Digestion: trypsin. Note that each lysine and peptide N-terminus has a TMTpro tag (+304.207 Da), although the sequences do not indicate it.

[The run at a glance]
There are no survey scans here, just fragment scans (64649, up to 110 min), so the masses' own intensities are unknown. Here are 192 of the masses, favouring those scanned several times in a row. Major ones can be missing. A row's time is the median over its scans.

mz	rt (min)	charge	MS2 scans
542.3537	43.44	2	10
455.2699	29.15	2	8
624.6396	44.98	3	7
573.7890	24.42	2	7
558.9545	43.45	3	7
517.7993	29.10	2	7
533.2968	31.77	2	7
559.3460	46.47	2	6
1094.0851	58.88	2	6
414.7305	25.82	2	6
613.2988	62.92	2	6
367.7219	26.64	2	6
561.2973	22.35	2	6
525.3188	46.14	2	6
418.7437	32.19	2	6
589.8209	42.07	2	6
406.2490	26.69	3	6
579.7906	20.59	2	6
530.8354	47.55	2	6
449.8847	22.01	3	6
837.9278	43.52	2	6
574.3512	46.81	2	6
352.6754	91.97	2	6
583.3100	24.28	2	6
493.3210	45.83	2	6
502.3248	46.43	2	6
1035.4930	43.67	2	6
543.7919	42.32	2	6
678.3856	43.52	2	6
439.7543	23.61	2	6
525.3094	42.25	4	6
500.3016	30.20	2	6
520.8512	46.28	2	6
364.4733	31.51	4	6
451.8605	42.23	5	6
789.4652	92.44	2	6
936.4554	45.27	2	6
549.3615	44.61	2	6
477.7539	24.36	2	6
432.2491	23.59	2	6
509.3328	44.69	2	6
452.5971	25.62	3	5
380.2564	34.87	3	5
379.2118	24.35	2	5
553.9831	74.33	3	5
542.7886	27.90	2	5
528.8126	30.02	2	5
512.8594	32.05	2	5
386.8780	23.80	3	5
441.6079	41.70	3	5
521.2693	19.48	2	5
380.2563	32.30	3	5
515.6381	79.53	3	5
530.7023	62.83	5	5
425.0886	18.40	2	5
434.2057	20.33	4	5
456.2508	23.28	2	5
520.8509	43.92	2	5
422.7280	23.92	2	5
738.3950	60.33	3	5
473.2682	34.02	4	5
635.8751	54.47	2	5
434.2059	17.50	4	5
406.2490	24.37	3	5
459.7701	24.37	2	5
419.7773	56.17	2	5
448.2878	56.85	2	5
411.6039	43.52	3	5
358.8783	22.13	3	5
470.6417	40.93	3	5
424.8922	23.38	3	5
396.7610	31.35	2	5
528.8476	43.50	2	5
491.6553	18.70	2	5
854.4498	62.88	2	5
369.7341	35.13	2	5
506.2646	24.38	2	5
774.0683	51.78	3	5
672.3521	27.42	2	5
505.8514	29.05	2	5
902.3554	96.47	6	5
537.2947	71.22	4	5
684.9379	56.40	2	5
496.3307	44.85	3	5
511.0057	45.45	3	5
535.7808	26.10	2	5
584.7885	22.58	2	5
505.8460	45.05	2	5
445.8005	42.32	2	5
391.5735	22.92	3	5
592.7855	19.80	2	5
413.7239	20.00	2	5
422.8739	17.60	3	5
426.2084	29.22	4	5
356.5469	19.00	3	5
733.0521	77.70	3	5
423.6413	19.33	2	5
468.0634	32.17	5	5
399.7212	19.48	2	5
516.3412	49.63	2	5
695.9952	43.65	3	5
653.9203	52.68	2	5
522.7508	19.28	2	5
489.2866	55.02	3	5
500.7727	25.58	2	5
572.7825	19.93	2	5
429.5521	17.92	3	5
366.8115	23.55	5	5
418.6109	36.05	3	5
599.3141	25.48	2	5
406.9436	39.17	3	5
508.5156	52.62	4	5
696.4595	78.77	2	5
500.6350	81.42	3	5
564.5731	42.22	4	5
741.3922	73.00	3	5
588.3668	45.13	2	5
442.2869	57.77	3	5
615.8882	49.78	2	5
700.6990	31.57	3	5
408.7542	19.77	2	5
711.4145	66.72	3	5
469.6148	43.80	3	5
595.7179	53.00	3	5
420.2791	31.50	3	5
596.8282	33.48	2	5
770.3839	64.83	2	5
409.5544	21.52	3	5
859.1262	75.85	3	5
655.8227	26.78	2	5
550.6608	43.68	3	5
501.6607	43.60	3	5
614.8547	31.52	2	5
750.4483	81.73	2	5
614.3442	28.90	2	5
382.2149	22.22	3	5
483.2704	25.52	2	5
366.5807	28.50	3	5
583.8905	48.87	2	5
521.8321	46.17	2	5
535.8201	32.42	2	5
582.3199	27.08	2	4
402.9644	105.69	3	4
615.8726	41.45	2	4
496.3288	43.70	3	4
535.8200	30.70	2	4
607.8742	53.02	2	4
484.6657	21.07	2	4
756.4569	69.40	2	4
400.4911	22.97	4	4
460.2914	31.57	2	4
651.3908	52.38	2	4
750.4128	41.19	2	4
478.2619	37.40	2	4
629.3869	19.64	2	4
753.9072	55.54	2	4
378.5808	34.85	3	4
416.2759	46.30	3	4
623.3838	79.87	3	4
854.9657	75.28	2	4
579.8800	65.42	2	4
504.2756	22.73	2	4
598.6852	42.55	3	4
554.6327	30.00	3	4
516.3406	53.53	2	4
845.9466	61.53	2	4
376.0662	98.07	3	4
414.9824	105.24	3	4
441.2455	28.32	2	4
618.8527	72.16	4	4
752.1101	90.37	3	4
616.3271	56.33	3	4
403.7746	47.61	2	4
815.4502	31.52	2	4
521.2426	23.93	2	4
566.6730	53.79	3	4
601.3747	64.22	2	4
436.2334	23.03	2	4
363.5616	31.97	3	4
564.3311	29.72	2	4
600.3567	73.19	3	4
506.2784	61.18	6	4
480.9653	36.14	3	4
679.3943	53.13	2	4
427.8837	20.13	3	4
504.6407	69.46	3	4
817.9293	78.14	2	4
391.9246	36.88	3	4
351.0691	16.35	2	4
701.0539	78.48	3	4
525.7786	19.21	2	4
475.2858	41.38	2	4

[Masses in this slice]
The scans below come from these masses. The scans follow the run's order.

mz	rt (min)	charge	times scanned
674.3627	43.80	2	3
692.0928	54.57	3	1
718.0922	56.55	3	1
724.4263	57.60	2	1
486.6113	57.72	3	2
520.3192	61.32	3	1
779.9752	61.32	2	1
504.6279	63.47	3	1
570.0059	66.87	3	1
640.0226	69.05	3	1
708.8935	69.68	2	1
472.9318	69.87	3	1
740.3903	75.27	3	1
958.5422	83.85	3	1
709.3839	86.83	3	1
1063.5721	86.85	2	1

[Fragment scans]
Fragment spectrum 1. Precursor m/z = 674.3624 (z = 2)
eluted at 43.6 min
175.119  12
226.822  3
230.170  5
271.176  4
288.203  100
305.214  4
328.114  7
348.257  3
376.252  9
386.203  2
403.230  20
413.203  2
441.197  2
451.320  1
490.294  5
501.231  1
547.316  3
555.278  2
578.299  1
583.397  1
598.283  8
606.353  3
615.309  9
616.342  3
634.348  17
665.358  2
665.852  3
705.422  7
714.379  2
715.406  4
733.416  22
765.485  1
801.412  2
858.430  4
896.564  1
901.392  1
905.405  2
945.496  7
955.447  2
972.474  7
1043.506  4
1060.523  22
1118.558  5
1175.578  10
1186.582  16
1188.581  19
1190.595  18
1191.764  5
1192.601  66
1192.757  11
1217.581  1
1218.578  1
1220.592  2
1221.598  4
Call: ANGSVPDDLR (prob. 99%)
Labelled peaks: 175.119 is y1 | 271.176 is y2-NH3 | 288.203 is y2 | 305.214 is whole tag | 328.114 is PDD internal | 348.257 is a1 | 376.252 is b1 | 386.203 is y3-NH3 | 403.230 is y3 | 441.197 is PDDL internal | 490.294 is b2 | 501.231 is y4-NH3 | 547.316 is b3 | 598.283 is y5-NH3 | 606.353 is a4 | 615.309 is y5 | 616.342 is b4-H2O | 634.348 is b4 | 665.358 is precursor-H2O²⁺ | 665.852 is precursor-NH3²⁺ | 705.422 is a5 | 714.379 is y6 | 715.406 is b5-H2O | 733.416 is b5 | 801.412 is y7 | 858.430 is y8 | 945.496 is b7 | 955.447 is y9-NH3 | 972.474 is y9 | 1043.506 is b8-NH3 | 1060.523 is b8

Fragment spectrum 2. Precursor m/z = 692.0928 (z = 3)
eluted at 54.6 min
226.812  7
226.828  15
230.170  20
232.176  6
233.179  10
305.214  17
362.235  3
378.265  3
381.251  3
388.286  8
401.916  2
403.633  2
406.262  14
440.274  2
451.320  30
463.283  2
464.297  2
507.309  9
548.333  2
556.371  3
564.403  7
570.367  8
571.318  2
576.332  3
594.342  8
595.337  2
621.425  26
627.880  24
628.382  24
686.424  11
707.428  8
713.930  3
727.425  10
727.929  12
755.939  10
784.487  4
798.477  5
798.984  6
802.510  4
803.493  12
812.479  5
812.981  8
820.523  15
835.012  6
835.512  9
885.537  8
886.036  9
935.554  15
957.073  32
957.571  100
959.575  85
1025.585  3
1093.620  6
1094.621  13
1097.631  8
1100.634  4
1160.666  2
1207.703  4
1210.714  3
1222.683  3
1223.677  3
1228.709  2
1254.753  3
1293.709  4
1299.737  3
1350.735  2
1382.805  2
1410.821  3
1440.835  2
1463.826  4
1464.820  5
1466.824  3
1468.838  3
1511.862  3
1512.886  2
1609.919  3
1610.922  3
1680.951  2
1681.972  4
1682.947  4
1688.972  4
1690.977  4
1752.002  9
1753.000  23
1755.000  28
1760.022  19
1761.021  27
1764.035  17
Call: TTSLKDQAGLK (prob. 99%)
Labelled peaks: 305.214 is whole tag | 378.265 is a1 | 406.262 is b1 | 451.320 is y1 | 507.309 is b2 | 564.403 is y2 | 570.367 is b5²⁺ | 576.332 is b3-H2O | 594.342 is b3 | 621.425 is y3 | 627.880 is b6²⁺ | 628.382 is b6²⁺ iso1 | 686.424 is precursor-NH3³⁺ | 707.428 is b4 | 727.425 is b8²⁺ | 727.929 is b8²⁺ iso1 | 755.939 is b9²⁺ | 784.487 is y9²⁺ | 803.493 is y5-NH3 | 812.479 is b10²⁺ | 812.981 is b10²⁺ iso1 | 820.523 is y5 | 835.012 is y10²⁺ | 835.512 is y10²⁺ iso1 | 935.554 is y6 | 1254.753 is b6 | 1382.805 is b7

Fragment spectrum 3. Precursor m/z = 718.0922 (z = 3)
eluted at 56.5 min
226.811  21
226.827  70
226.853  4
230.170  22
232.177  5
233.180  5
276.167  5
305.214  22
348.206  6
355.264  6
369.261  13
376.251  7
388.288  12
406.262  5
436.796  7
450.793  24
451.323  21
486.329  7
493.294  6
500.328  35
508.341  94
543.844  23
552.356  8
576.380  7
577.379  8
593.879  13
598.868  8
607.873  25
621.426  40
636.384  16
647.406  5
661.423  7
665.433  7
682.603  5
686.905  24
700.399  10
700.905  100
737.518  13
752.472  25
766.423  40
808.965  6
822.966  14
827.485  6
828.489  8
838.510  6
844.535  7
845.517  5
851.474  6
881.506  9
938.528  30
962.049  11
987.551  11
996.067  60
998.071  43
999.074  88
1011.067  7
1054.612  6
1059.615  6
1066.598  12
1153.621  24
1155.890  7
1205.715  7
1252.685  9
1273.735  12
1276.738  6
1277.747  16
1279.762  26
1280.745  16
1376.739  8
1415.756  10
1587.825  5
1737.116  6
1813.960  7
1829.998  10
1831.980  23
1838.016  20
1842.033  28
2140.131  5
Call: KYVSQGEMIGK (prob. 99%)
Labelled peaks: 305.214 is whole tag | 369.261 is b1²⁺ | 450.793 is b2²⁺ | 451.323 is y1 | 500.328 is b3²⁺ | 508.341 is y2 | 543.844 is b4²⁺ | 598.868 is b5-H2O²⁺ | 607.873 is b5²⁺ | 621.426 is y3 | 636.384 is b6²⁺ | 700.905 is b7²⁺ | 737.518 is b1 | 752.472 is y4 | 766.423 is b8²⁺ | 822.966 is b9²⁺ | 851.474 is b10²⁺ | 881.506 is y5 | 938.528 is y6 | 1066.598 is y7 | 1153.621 is y8 | 1252.685 is y9 | 1415.756 is y10

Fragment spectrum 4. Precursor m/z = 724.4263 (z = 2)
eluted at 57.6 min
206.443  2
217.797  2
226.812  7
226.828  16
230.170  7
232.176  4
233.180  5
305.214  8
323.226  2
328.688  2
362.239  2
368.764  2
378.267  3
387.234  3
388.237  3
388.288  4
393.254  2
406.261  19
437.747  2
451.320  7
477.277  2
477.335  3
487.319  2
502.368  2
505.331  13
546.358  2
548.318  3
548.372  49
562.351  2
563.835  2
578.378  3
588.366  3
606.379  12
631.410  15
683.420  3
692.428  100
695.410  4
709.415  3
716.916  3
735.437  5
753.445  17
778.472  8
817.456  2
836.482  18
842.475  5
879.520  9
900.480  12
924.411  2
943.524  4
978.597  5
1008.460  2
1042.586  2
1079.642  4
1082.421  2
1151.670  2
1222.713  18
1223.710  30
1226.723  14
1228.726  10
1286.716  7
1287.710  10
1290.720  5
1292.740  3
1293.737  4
Call: TVTFM[+15.9949]PK (prob. 99%)
Labelled peaks: 305.214 is whole tag | 378.267 is a1 | 406.261 is b1 | 451.320 is y1 | 477.335 is a2 | 487.319 is b2-H2O | 505.331 is b2 | 548.372 is y2 | 578.378 is a3 | 588.366 is b3-H2O | 606.379 is b3 | 631.410 is y3-CH4SO | 692.428 is precursor-CH4SO²⁺ | 695.410 is y3 | 735.437 is b4-H2O | 753.445 is b4 | 778.472 is y4-CH4SO | 836.482 is b5-CH4SO | 842.475 is y4 | 879.520 is y5-CH4SO | 900.480 is b5 | 943.524 is y5 | 978.597 is y6-CH4SO | 1042.586 is y6

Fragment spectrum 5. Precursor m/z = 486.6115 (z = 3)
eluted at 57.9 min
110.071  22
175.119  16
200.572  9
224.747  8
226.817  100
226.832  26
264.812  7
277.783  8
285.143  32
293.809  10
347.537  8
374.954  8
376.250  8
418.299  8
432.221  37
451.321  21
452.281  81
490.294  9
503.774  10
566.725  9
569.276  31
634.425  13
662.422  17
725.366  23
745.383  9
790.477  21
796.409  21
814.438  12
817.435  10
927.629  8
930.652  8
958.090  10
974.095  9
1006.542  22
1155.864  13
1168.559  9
Call: FPLAGVHGAER (prob. 99%)
Labelled peaks: 110.071 is imm. H | 175.119 is y1 | 285.143 is y5²⁺ | 432.221 is y4 | 452.281 is b1 | 503.774 is y10²⁺ | 569.276 is y5 | 634.425 is a3 | 662.422 is b3 | 725.366 is y7 | 790.477 is b5 | 796.409 is y8 | 1006.542 is y10

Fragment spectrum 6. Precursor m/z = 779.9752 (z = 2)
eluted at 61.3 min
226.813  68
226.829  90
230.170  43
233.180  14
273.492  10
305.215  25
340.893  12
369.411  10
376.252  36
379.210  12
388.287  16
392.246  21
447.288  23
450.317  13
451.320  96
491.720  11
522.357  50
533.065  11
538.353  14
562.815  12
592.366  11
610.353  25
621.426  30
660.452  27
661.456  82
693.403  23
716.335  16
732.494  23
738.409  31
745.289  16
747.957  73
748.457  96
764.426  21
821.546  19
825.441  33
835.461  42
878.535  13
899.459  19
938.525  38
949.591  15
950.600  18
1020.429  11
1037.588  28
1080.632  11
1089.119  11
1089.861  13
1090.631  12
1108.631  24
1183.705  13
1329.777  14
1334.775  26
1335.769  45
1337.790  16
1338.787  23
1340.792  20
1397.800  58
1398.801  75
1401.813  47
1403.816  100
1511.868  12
Call: AAYQSLVAK (prob. 99%)
Labelled peaks: 305.215 is whole tag | 376.252 is b1 | 447.288 is b2 | 451.320 is y1 | 522.357 is y2 | 610.353 is b3 | 621.426 is y3 | 738.409 is b4 | 821.546 is y5 | 825.441 is b5 | 938.525 is b6 | 949.591 is y6 | 1037.588 is b7 | 1080.632 is a8 | 1108.631 is b8 | 1183.705 is y8
Apparently also in the isolation window: GM[+15.9949]TFAAPIK, 2+, precursor 780.46. Ions: 661.456 is y3 | 732.494 is y4 | 899.459 is b6 | 950.600 is y6

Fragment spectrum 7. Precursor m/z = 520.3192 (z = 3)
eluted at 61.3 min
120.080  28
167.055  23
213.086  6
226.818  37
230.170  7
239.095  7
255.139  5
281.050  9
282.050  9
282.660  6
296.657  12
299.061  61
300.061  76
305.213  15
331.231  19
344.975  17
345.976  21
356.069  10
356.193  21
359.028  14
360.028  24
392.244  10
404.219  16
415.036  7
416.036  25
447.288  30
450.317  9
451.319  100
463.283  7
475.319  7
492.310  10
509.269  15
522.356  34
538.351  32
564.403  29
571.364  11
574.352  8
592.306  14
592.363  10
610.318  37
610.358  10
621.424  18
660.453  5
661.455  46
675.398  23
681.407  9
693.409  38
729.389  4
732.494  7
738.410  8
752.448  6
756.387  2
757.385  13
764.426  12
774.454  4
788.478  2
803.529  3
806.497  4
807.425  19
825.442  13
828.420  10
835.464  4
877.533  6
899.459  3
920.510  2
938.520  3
The same neutral mass as scan 6, in a different charge state and at about the same time. Shared peaks include that scan's b2, b4, b5, b6, y1, y2 and y3.
Call: AAYQSLVAK (prob. 99%)
Labelled peaks: 305.213 is whole tag | 447.288 is b2 | 451.319 is y1 | 522.356 is y2 | 621.424 is y3 | 738.410 is b4 | 803.529 is y5-H2O | 807.425 is b5-H2O | 825.442 is b5 | 920.510 is b6-H2O | 938.520 is b6
Apparently also in the isolation window: GM[+15.9949]TFAAPIK, 3+, precursor 520.64. Ions: 509.269 is b2 | 564.403 is y2 | 610.318 is b3 | 661.455 is y3 | 732.494 is y4 | 757.385 is b4 | 828.420 is b5 | 899.459 is b6

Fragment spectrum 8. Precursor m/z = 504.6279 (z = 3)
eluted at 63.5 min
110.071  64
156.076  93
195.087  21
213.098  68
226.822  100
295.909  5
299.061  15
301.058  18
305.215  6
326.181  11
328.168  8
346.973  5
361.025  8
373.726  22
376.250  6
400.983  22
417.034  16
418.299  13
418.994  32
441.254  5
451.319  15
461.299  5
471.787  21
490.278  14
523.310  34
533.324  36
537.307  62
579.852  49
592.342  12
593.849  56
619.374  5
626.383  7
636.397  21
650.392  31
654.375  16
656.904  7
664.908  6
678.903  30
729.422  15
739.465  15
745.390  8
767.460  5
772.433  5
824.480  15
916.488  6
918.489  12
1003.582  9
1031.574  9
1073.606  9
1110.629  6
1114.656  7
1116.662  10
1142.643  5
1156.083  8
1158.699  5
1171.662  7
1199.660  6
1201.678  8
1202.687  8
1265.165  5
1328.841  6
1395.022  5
Call: LDGRPVMIIGH (prob. 99%)
Labelled peaks: 110.071 is imm. H | 156.076 is y1 | 195.087 is y2-H2O | 213.098 is y2 | 305.215 is whole tag | 326.181 is y3 | 328.168 is PVM internal | 373.726 is b4²⁺ | 418.299 is b1 | 441.254 is PVMI internal | 471.787 is b6²⁺ | 490.278 is y9²⁺ | 533.324 is b2 | 537.307 is b7²⁺ | 593.849 is b8²⁺ | 650.392 is b9²⁺ | 678.903 is b10²⁺ | 729.422 is b4-NH3 | 1073.606 is b7

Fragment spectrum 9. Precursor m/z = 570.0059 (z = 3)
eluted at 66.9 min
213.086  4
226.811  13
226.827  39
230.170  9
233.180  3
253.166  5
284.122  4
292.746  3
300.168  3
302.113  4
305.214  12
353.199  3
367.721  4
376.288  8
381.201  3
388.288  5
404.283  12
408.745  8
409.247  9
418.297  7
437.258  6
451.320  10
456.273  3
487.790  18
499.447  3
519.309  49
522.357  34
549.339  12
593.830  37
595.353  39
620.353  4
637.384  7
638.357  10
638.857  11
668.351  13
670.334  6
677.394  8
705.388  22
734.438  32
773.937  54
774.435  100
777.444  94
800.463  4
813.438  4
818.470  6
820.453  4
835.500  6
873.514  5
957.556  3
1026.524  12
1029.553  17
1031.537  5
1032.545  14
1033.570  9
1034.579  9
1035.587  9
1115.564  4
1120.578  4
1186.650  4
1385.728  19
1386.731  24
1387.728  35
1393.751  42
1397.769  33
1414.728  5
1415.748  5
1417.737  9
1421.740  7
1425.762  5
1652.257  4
Call: VDWLRPDAK (prob. 99%)
Labelled peaks: 253.166 is y2-NH3²⁺ | 284.122 is PDA internal | 305.214 is whole tag | 367.721 is y4²⁺ | 376.288 is a1 | 404.283 is b1 | 437.258 is y5-NH3²⁺ | 451.320 is y1 | 456.273 is WLR internal | 487.790 is b5²⁺ | 519.309 is b2 | 522.357 is y2 | 593.830 is b7²⁺ | 595.353 is y7²⁺ | 620.353 is y3-NH3 | 637.384 is y3 | 677.394 is a3 | 705.388 is b3 | 734.438 is y4 | 800.463 is b4-H2O | 818.470 is b4 | 873.514 is y5-NH3 | 1186.650 is b7

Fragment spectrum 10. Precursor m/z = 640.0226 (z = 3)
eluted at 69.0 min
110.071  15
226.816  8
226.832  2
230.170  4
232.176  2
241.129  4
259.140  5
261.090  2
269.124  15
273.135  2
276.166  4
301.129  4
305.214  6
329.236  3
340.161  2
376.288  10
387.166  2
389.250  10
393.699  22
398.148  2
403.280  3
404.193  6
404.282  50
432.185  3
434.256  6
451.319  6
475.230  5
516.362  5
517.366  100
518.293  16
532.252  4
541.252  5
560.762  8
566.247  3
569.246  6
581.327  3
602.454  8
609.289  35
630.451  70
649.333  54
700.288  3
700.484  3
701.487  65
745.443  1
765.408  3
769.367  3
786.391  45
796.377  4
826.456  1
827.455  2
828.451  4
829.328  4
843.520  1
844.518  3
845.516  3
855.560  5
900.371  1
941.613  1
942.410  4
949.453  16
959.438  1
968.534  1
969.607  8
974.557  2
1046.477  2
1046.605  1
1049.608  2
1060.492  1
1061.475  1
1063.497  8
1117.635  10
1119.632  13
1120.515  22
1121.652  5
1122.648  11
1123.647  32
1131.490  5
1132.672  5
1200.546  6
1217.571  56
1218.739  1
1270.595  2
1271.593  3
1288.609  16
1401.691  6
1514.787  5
Call: VLIAPGNYHMEITR (prob. 99%)
Labelled peaks: 110.071 is imm. H | 259.140 is y2-NH3 | 261.090 is ME internal | 269.124 is PGN internal | 273.135 is YH-CO internal | 276.166 is y2 | 301.129 is YH internal | 305.214 is whole tag | 340.161 is APGN internal | 376.288 is a1 | 389.250 is y3 | 393.699 is y6²⁺ | 398.148 is HME internal | 404.282 is b1 | 432.185 is PGNY internal | 475.230 is y7²⁺ | 517.366 is b2 | 518.293 is y4 | 532.252 is y8²⁺ | 560.762 is y9²⁺ | 569.246 is PGNYH internal | 602.454 is a3 | 609.289 is y10²⁺ | 630.451 is b3 | 649.333 is y5 | 700.288 is PGNYHM internal | 701.487 is b4 | 765.408 is b11²⁺ | 769.367 is y6-NH3 | 786.391 is y6 | 855.560 is b6 | 941.613 is a7 | 949.453 is y7 | 969.607 is b7 | 1046.477 is y8-NH3 | 1063.497 is y8 | 1120.515 is y9 | 1132.672 is b8 | 1200.546 is y10-NH3 | 1217.571 is y10 | 1270.595 is y11-H2O | 1271.593 is y11-NH3 | 1288.609 is y11 | 1401.691 is y12 | 1514.787 is y13

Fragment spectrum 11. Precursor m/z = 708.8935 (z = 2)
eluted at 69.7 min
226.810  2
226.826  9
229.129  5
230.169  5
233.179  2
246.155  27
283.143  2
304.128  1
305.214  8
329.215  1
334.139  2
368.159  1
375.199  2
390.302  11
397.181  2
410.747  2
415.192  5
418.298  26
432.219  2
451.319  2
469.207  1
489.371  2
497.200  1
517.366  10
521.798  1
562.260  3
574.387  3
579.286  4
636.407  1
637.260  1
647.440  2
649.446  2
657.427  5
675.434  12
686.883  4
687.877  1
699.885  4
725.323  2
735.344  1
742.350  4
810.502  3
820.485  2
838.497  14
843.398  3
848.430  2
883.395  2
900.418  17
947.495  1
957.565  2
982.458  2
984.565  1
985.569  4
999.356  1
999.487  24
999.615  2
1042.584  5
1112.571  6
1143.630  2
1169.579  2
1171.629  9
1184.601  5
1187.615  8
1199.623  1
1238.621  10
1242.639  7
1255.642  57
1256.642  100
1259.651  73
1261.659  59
Call: LVGTYFGEAR (prob. 99%)
Labelled peaks: 229.129 is y2-NH3 | 246.155 is y2 | 305.214 is whole tag | 334.139 is FGE internal | 368.159 is YFG internal | 375.199 is y3 | 390.302 is a1 | 415.192 is y4-NH3 | 418.298 is b1 | 432.219 is y4 | 469.207 is GTYF internal | 489.371 is a2 | 497.200 is YFGE internal | 517.366 is b2 | 562.260 is y5-NH3 | 574.387 is b3 | 579.286 is y5 | 647.440 is a4 | 657.427 is b4-H2O | 675.434 is b4 | 699.885 is precursor-H2O²⁺ | 725.323 is y6-NH3 | 742.350 is y6 | 810.502 is a5 | 820.485 is b5-H2O | 838.497 is b5 | 843.398 is y7 | 883.395 is y8-NH3 | 900.418 is y8 | 957.565 is a6 | 982.458 is y9-NH3 | 985.569 is b6 | 999.487 is y9 | 1042.584 is b7 | 1143.630 is a8 | 1171.629 is b8

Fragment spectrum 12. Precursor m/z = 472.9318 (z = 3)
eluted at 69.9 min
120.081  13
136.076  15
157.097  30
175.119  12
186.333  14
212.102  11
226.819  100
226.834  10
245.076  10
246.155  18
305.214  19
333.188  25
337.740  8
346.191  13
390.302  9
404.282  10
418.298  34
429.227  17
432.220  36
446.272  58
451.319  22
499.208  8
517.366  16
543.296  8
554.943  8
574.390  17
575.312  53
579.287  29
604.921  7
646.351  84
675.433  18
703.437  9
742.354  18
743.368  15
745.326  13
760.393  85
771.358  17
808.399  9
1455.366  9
The same neutral mass as scan 11, at another charge and at about the same time. Shared peaks include that scan's b1, b2, b3, b4, y2, y4, y5 and y6.
Call: LVGTYFGEAR (prob. 99%)
Labelled peaks: 120.081 is imm. F | 136.076 is imm. Y | 175.119 is y1 | 246.155 is y2 | 305.214 is whole tag | 390.302 is a1 | 418.298 is b1 | 432.220 is y4 | 517.366 is b2 | 574.390 is b3 | 579.287 is y5 | 675.433 is b4 | 742.354 is y6

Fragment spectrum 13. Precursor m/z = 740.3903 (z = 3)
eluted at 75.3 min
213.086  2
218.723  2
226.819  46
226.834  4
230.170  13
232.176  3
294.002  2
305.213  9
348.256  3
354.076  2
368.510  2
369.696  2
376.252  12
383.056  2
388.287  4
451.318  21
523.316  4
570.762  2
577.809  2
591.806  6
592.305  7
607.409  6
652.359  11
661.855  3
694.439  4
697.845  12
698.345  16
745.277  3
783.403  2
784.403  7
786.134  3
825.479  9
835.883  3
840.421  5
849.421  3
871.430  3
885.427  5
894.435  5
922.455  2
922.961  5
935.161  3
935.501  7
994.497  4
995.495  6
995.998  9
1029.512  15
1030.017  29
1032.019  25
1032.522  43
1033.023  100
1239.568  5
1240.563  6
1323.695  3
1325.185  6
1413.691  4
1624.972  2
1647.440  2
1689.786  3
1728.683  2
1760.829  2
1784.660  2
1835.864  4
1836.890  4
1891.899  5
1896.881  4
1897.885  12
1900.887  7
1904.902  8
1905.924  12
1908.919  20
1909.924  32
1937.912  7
Call: AFEMGWRPDMSGVK (prob. 99%)
Labelled peaks: 305.213 is whole tag | 348.256 is a1 | 376.252 is b1 | 451.318 is y1 | 523.316 is b2 | 591.806 is b7²⁺ | 592.305 is b7²⁺ iso1 | 607.409 is y3 | 652.359 is b3 | 694.439 is y4 | 697.845 is b9²⁺ | 698.345 is b9²⁺ iso1 | 783.403 is b4 | 784.403 is y11²⁺ | 825.479 is y5 | 840.421 is b5 | 922.455 is y13²⁺

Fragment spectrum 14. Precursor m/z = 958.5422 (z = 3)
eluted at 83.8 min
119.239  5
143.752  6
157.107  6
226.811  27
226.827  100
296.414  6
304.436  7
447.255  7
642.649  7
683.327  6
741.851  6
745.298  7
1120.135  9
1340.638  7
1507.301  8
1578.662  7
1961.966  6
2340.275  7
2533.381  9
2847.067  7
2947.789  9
Call: unidentified

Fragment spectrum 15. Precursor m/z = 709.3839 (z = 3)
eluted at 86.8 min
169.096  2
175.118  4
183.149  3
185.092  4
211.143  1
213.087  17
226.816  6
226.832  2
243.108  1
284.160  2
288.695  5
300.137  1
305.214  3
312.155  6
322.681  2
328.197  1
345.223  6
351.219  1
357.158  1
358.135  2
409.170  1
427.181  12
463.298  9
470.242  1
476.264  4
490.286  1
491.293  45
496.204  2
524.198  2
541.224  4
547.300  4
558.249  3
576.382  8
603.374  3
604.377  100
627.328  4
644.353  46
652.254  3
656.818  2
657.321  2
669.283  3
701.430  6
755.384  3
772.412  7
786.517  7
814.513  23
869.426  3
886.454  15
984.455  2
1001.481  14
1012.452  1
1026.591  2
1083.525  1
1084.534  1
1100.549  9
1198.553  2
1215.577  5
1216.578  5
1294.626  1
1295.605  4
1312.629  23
Call: WIPIPDVDNQPAMGLR (prob. 99%)
Labelled peaks: 169.096 is PA internal | 175.118 is y1 | 183.149 is IP-CO internal | 185.092 is PD-CO internal | 211.143 is IP internal | 213.087 is PD internal | 243.108 is NQ internal | 300.137 is PAM internal | 305.214 is whole tag | 312.155 is PDV internal | 322.681 is y6²⁺ | 328.197 is y3-NH3 | 345.223 is y3 | 357.158 is PAMG internal | 358.135 is DNQ internal | 427.181 is PDVD internal | 463.298 is a1 | 470.242 is PAMGL internal | 476.264 is y4 | 491.293 is b1 | 541.224 is PDVDN internal | 547.300 is y5 | 576.382 is a2 | 604.377 is b2 | 627.328 is y6-NH3 | 644.353 is y6 | 656.818 is y12²⁺ | 657.321 is y12²⁺ iso1 | 669.283 is PDVDNQ internal | 701.430 is b3 | 755.384 is y7-NH3 | 772.412 is y7 | 786.517 is a4 | 814.513 is b4 | 869.426 is y8-NH3 | 886.454 is y8 | 984.455 is y9-NH3 | 1001.481 is y9 | 1026.591 is b6 | 1083.525 is y10-NH3 | 1084.534 is y10-NH3 iso1 | 1100.549 is y10 | 1198.553 is y11-NH3 | 1215.577 is y11 | 1216.578 is y11 iso1 | 1294.626 is y12-H2O | 1295.605 is y12-NH3 | 1312.629 is y12

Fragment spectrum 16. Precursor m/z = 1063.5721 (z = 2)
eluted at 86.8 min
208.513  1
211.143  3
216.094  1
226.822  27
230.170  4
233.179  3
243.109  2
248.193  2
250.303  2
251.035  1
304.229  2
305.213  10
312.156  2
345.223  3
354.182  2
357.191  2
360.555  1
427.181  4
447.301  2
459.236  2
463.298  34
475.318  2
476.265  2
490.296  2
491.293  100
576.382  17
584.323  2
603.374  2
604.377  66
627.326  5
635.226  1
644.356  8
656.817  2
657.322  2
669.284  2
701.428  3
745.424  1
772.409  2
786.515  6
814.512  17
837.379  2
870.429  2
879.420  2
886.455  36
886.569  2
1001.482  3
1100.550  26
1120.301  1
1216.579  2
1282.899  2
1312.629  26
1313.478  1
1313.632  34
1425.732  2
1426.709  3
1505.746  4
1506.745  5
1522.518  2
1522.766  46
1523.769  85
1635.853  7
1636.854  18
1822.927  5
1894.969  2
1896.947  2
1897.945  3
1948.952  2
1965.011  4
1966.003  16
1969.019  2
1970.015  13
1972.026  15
The same neutral mass as scan 15, in a different charge state and at about the same time. Recurring here: scan 15's y4, y6, y7, y8, y9, y10, y12 and y12²⁺.
Call: WIPIPDVDNQPAMGLR (prob. 99%)
Labelled peaks: 211.143 is IP internal | 243.109 is NQ internal | 305.213 is whole tag | 312.156 is PDV internal | 345.223 is y3 | 427.181 is PDVD internal | 459.236 is y4-NH3 | 463.298 is a1 | 476.265 is y4 | 491.293 is b1 | 576.382 is a2 | 604.377 is b2 | 627.326 is y6-NH3 | 644.356 is y6 | 656.817 is y12²⁺ | 657.322 is y12²⁺ iso1 | 669.284 is PDVDNQ internal | 701.428 is b3 | 772.409 is y7 | 786.515 is a4 | 814.512 is b4 | 886.455 is y8 | 1001.482 is y9 | 1100.550 is y10 | 1312.629 is y12 | 1313.632 is y12 iso1 | 1505.746 is y14-NH3 | 1506.745 is y14-NH3 iso1 | 1522.766 is y14 | 1635.853 is y15

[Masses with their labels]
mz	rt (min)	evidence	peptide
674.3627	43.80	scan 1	ANGSVPDDLR
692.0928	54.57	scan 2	TTSLKDQAGLK
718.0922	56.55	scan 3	KYVSQGEMIGK
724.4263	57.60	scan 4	TVTFM[+15.9949]PK
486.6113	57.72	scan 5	FPLAGVHGAER
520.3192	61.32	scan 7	AAYQSLVAK
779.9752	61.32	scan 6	AAYQSLVAK
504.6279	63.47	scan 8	LDGRPVMIIGH
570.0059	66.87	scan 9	VDWLRPDAK
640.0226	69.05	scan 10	VLIAPGNYHMEITR
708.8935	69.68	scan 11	LVGTYFGEAR
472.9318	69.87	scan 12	LVGTYFGEAR
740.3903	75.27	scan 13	AFEMGWRPDMSGVK
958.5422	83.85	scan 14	unknown
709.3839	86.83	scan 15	WIPIPDVDNQPAMGLR
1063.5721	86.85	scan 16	WIPIPDVDNQPAMGLR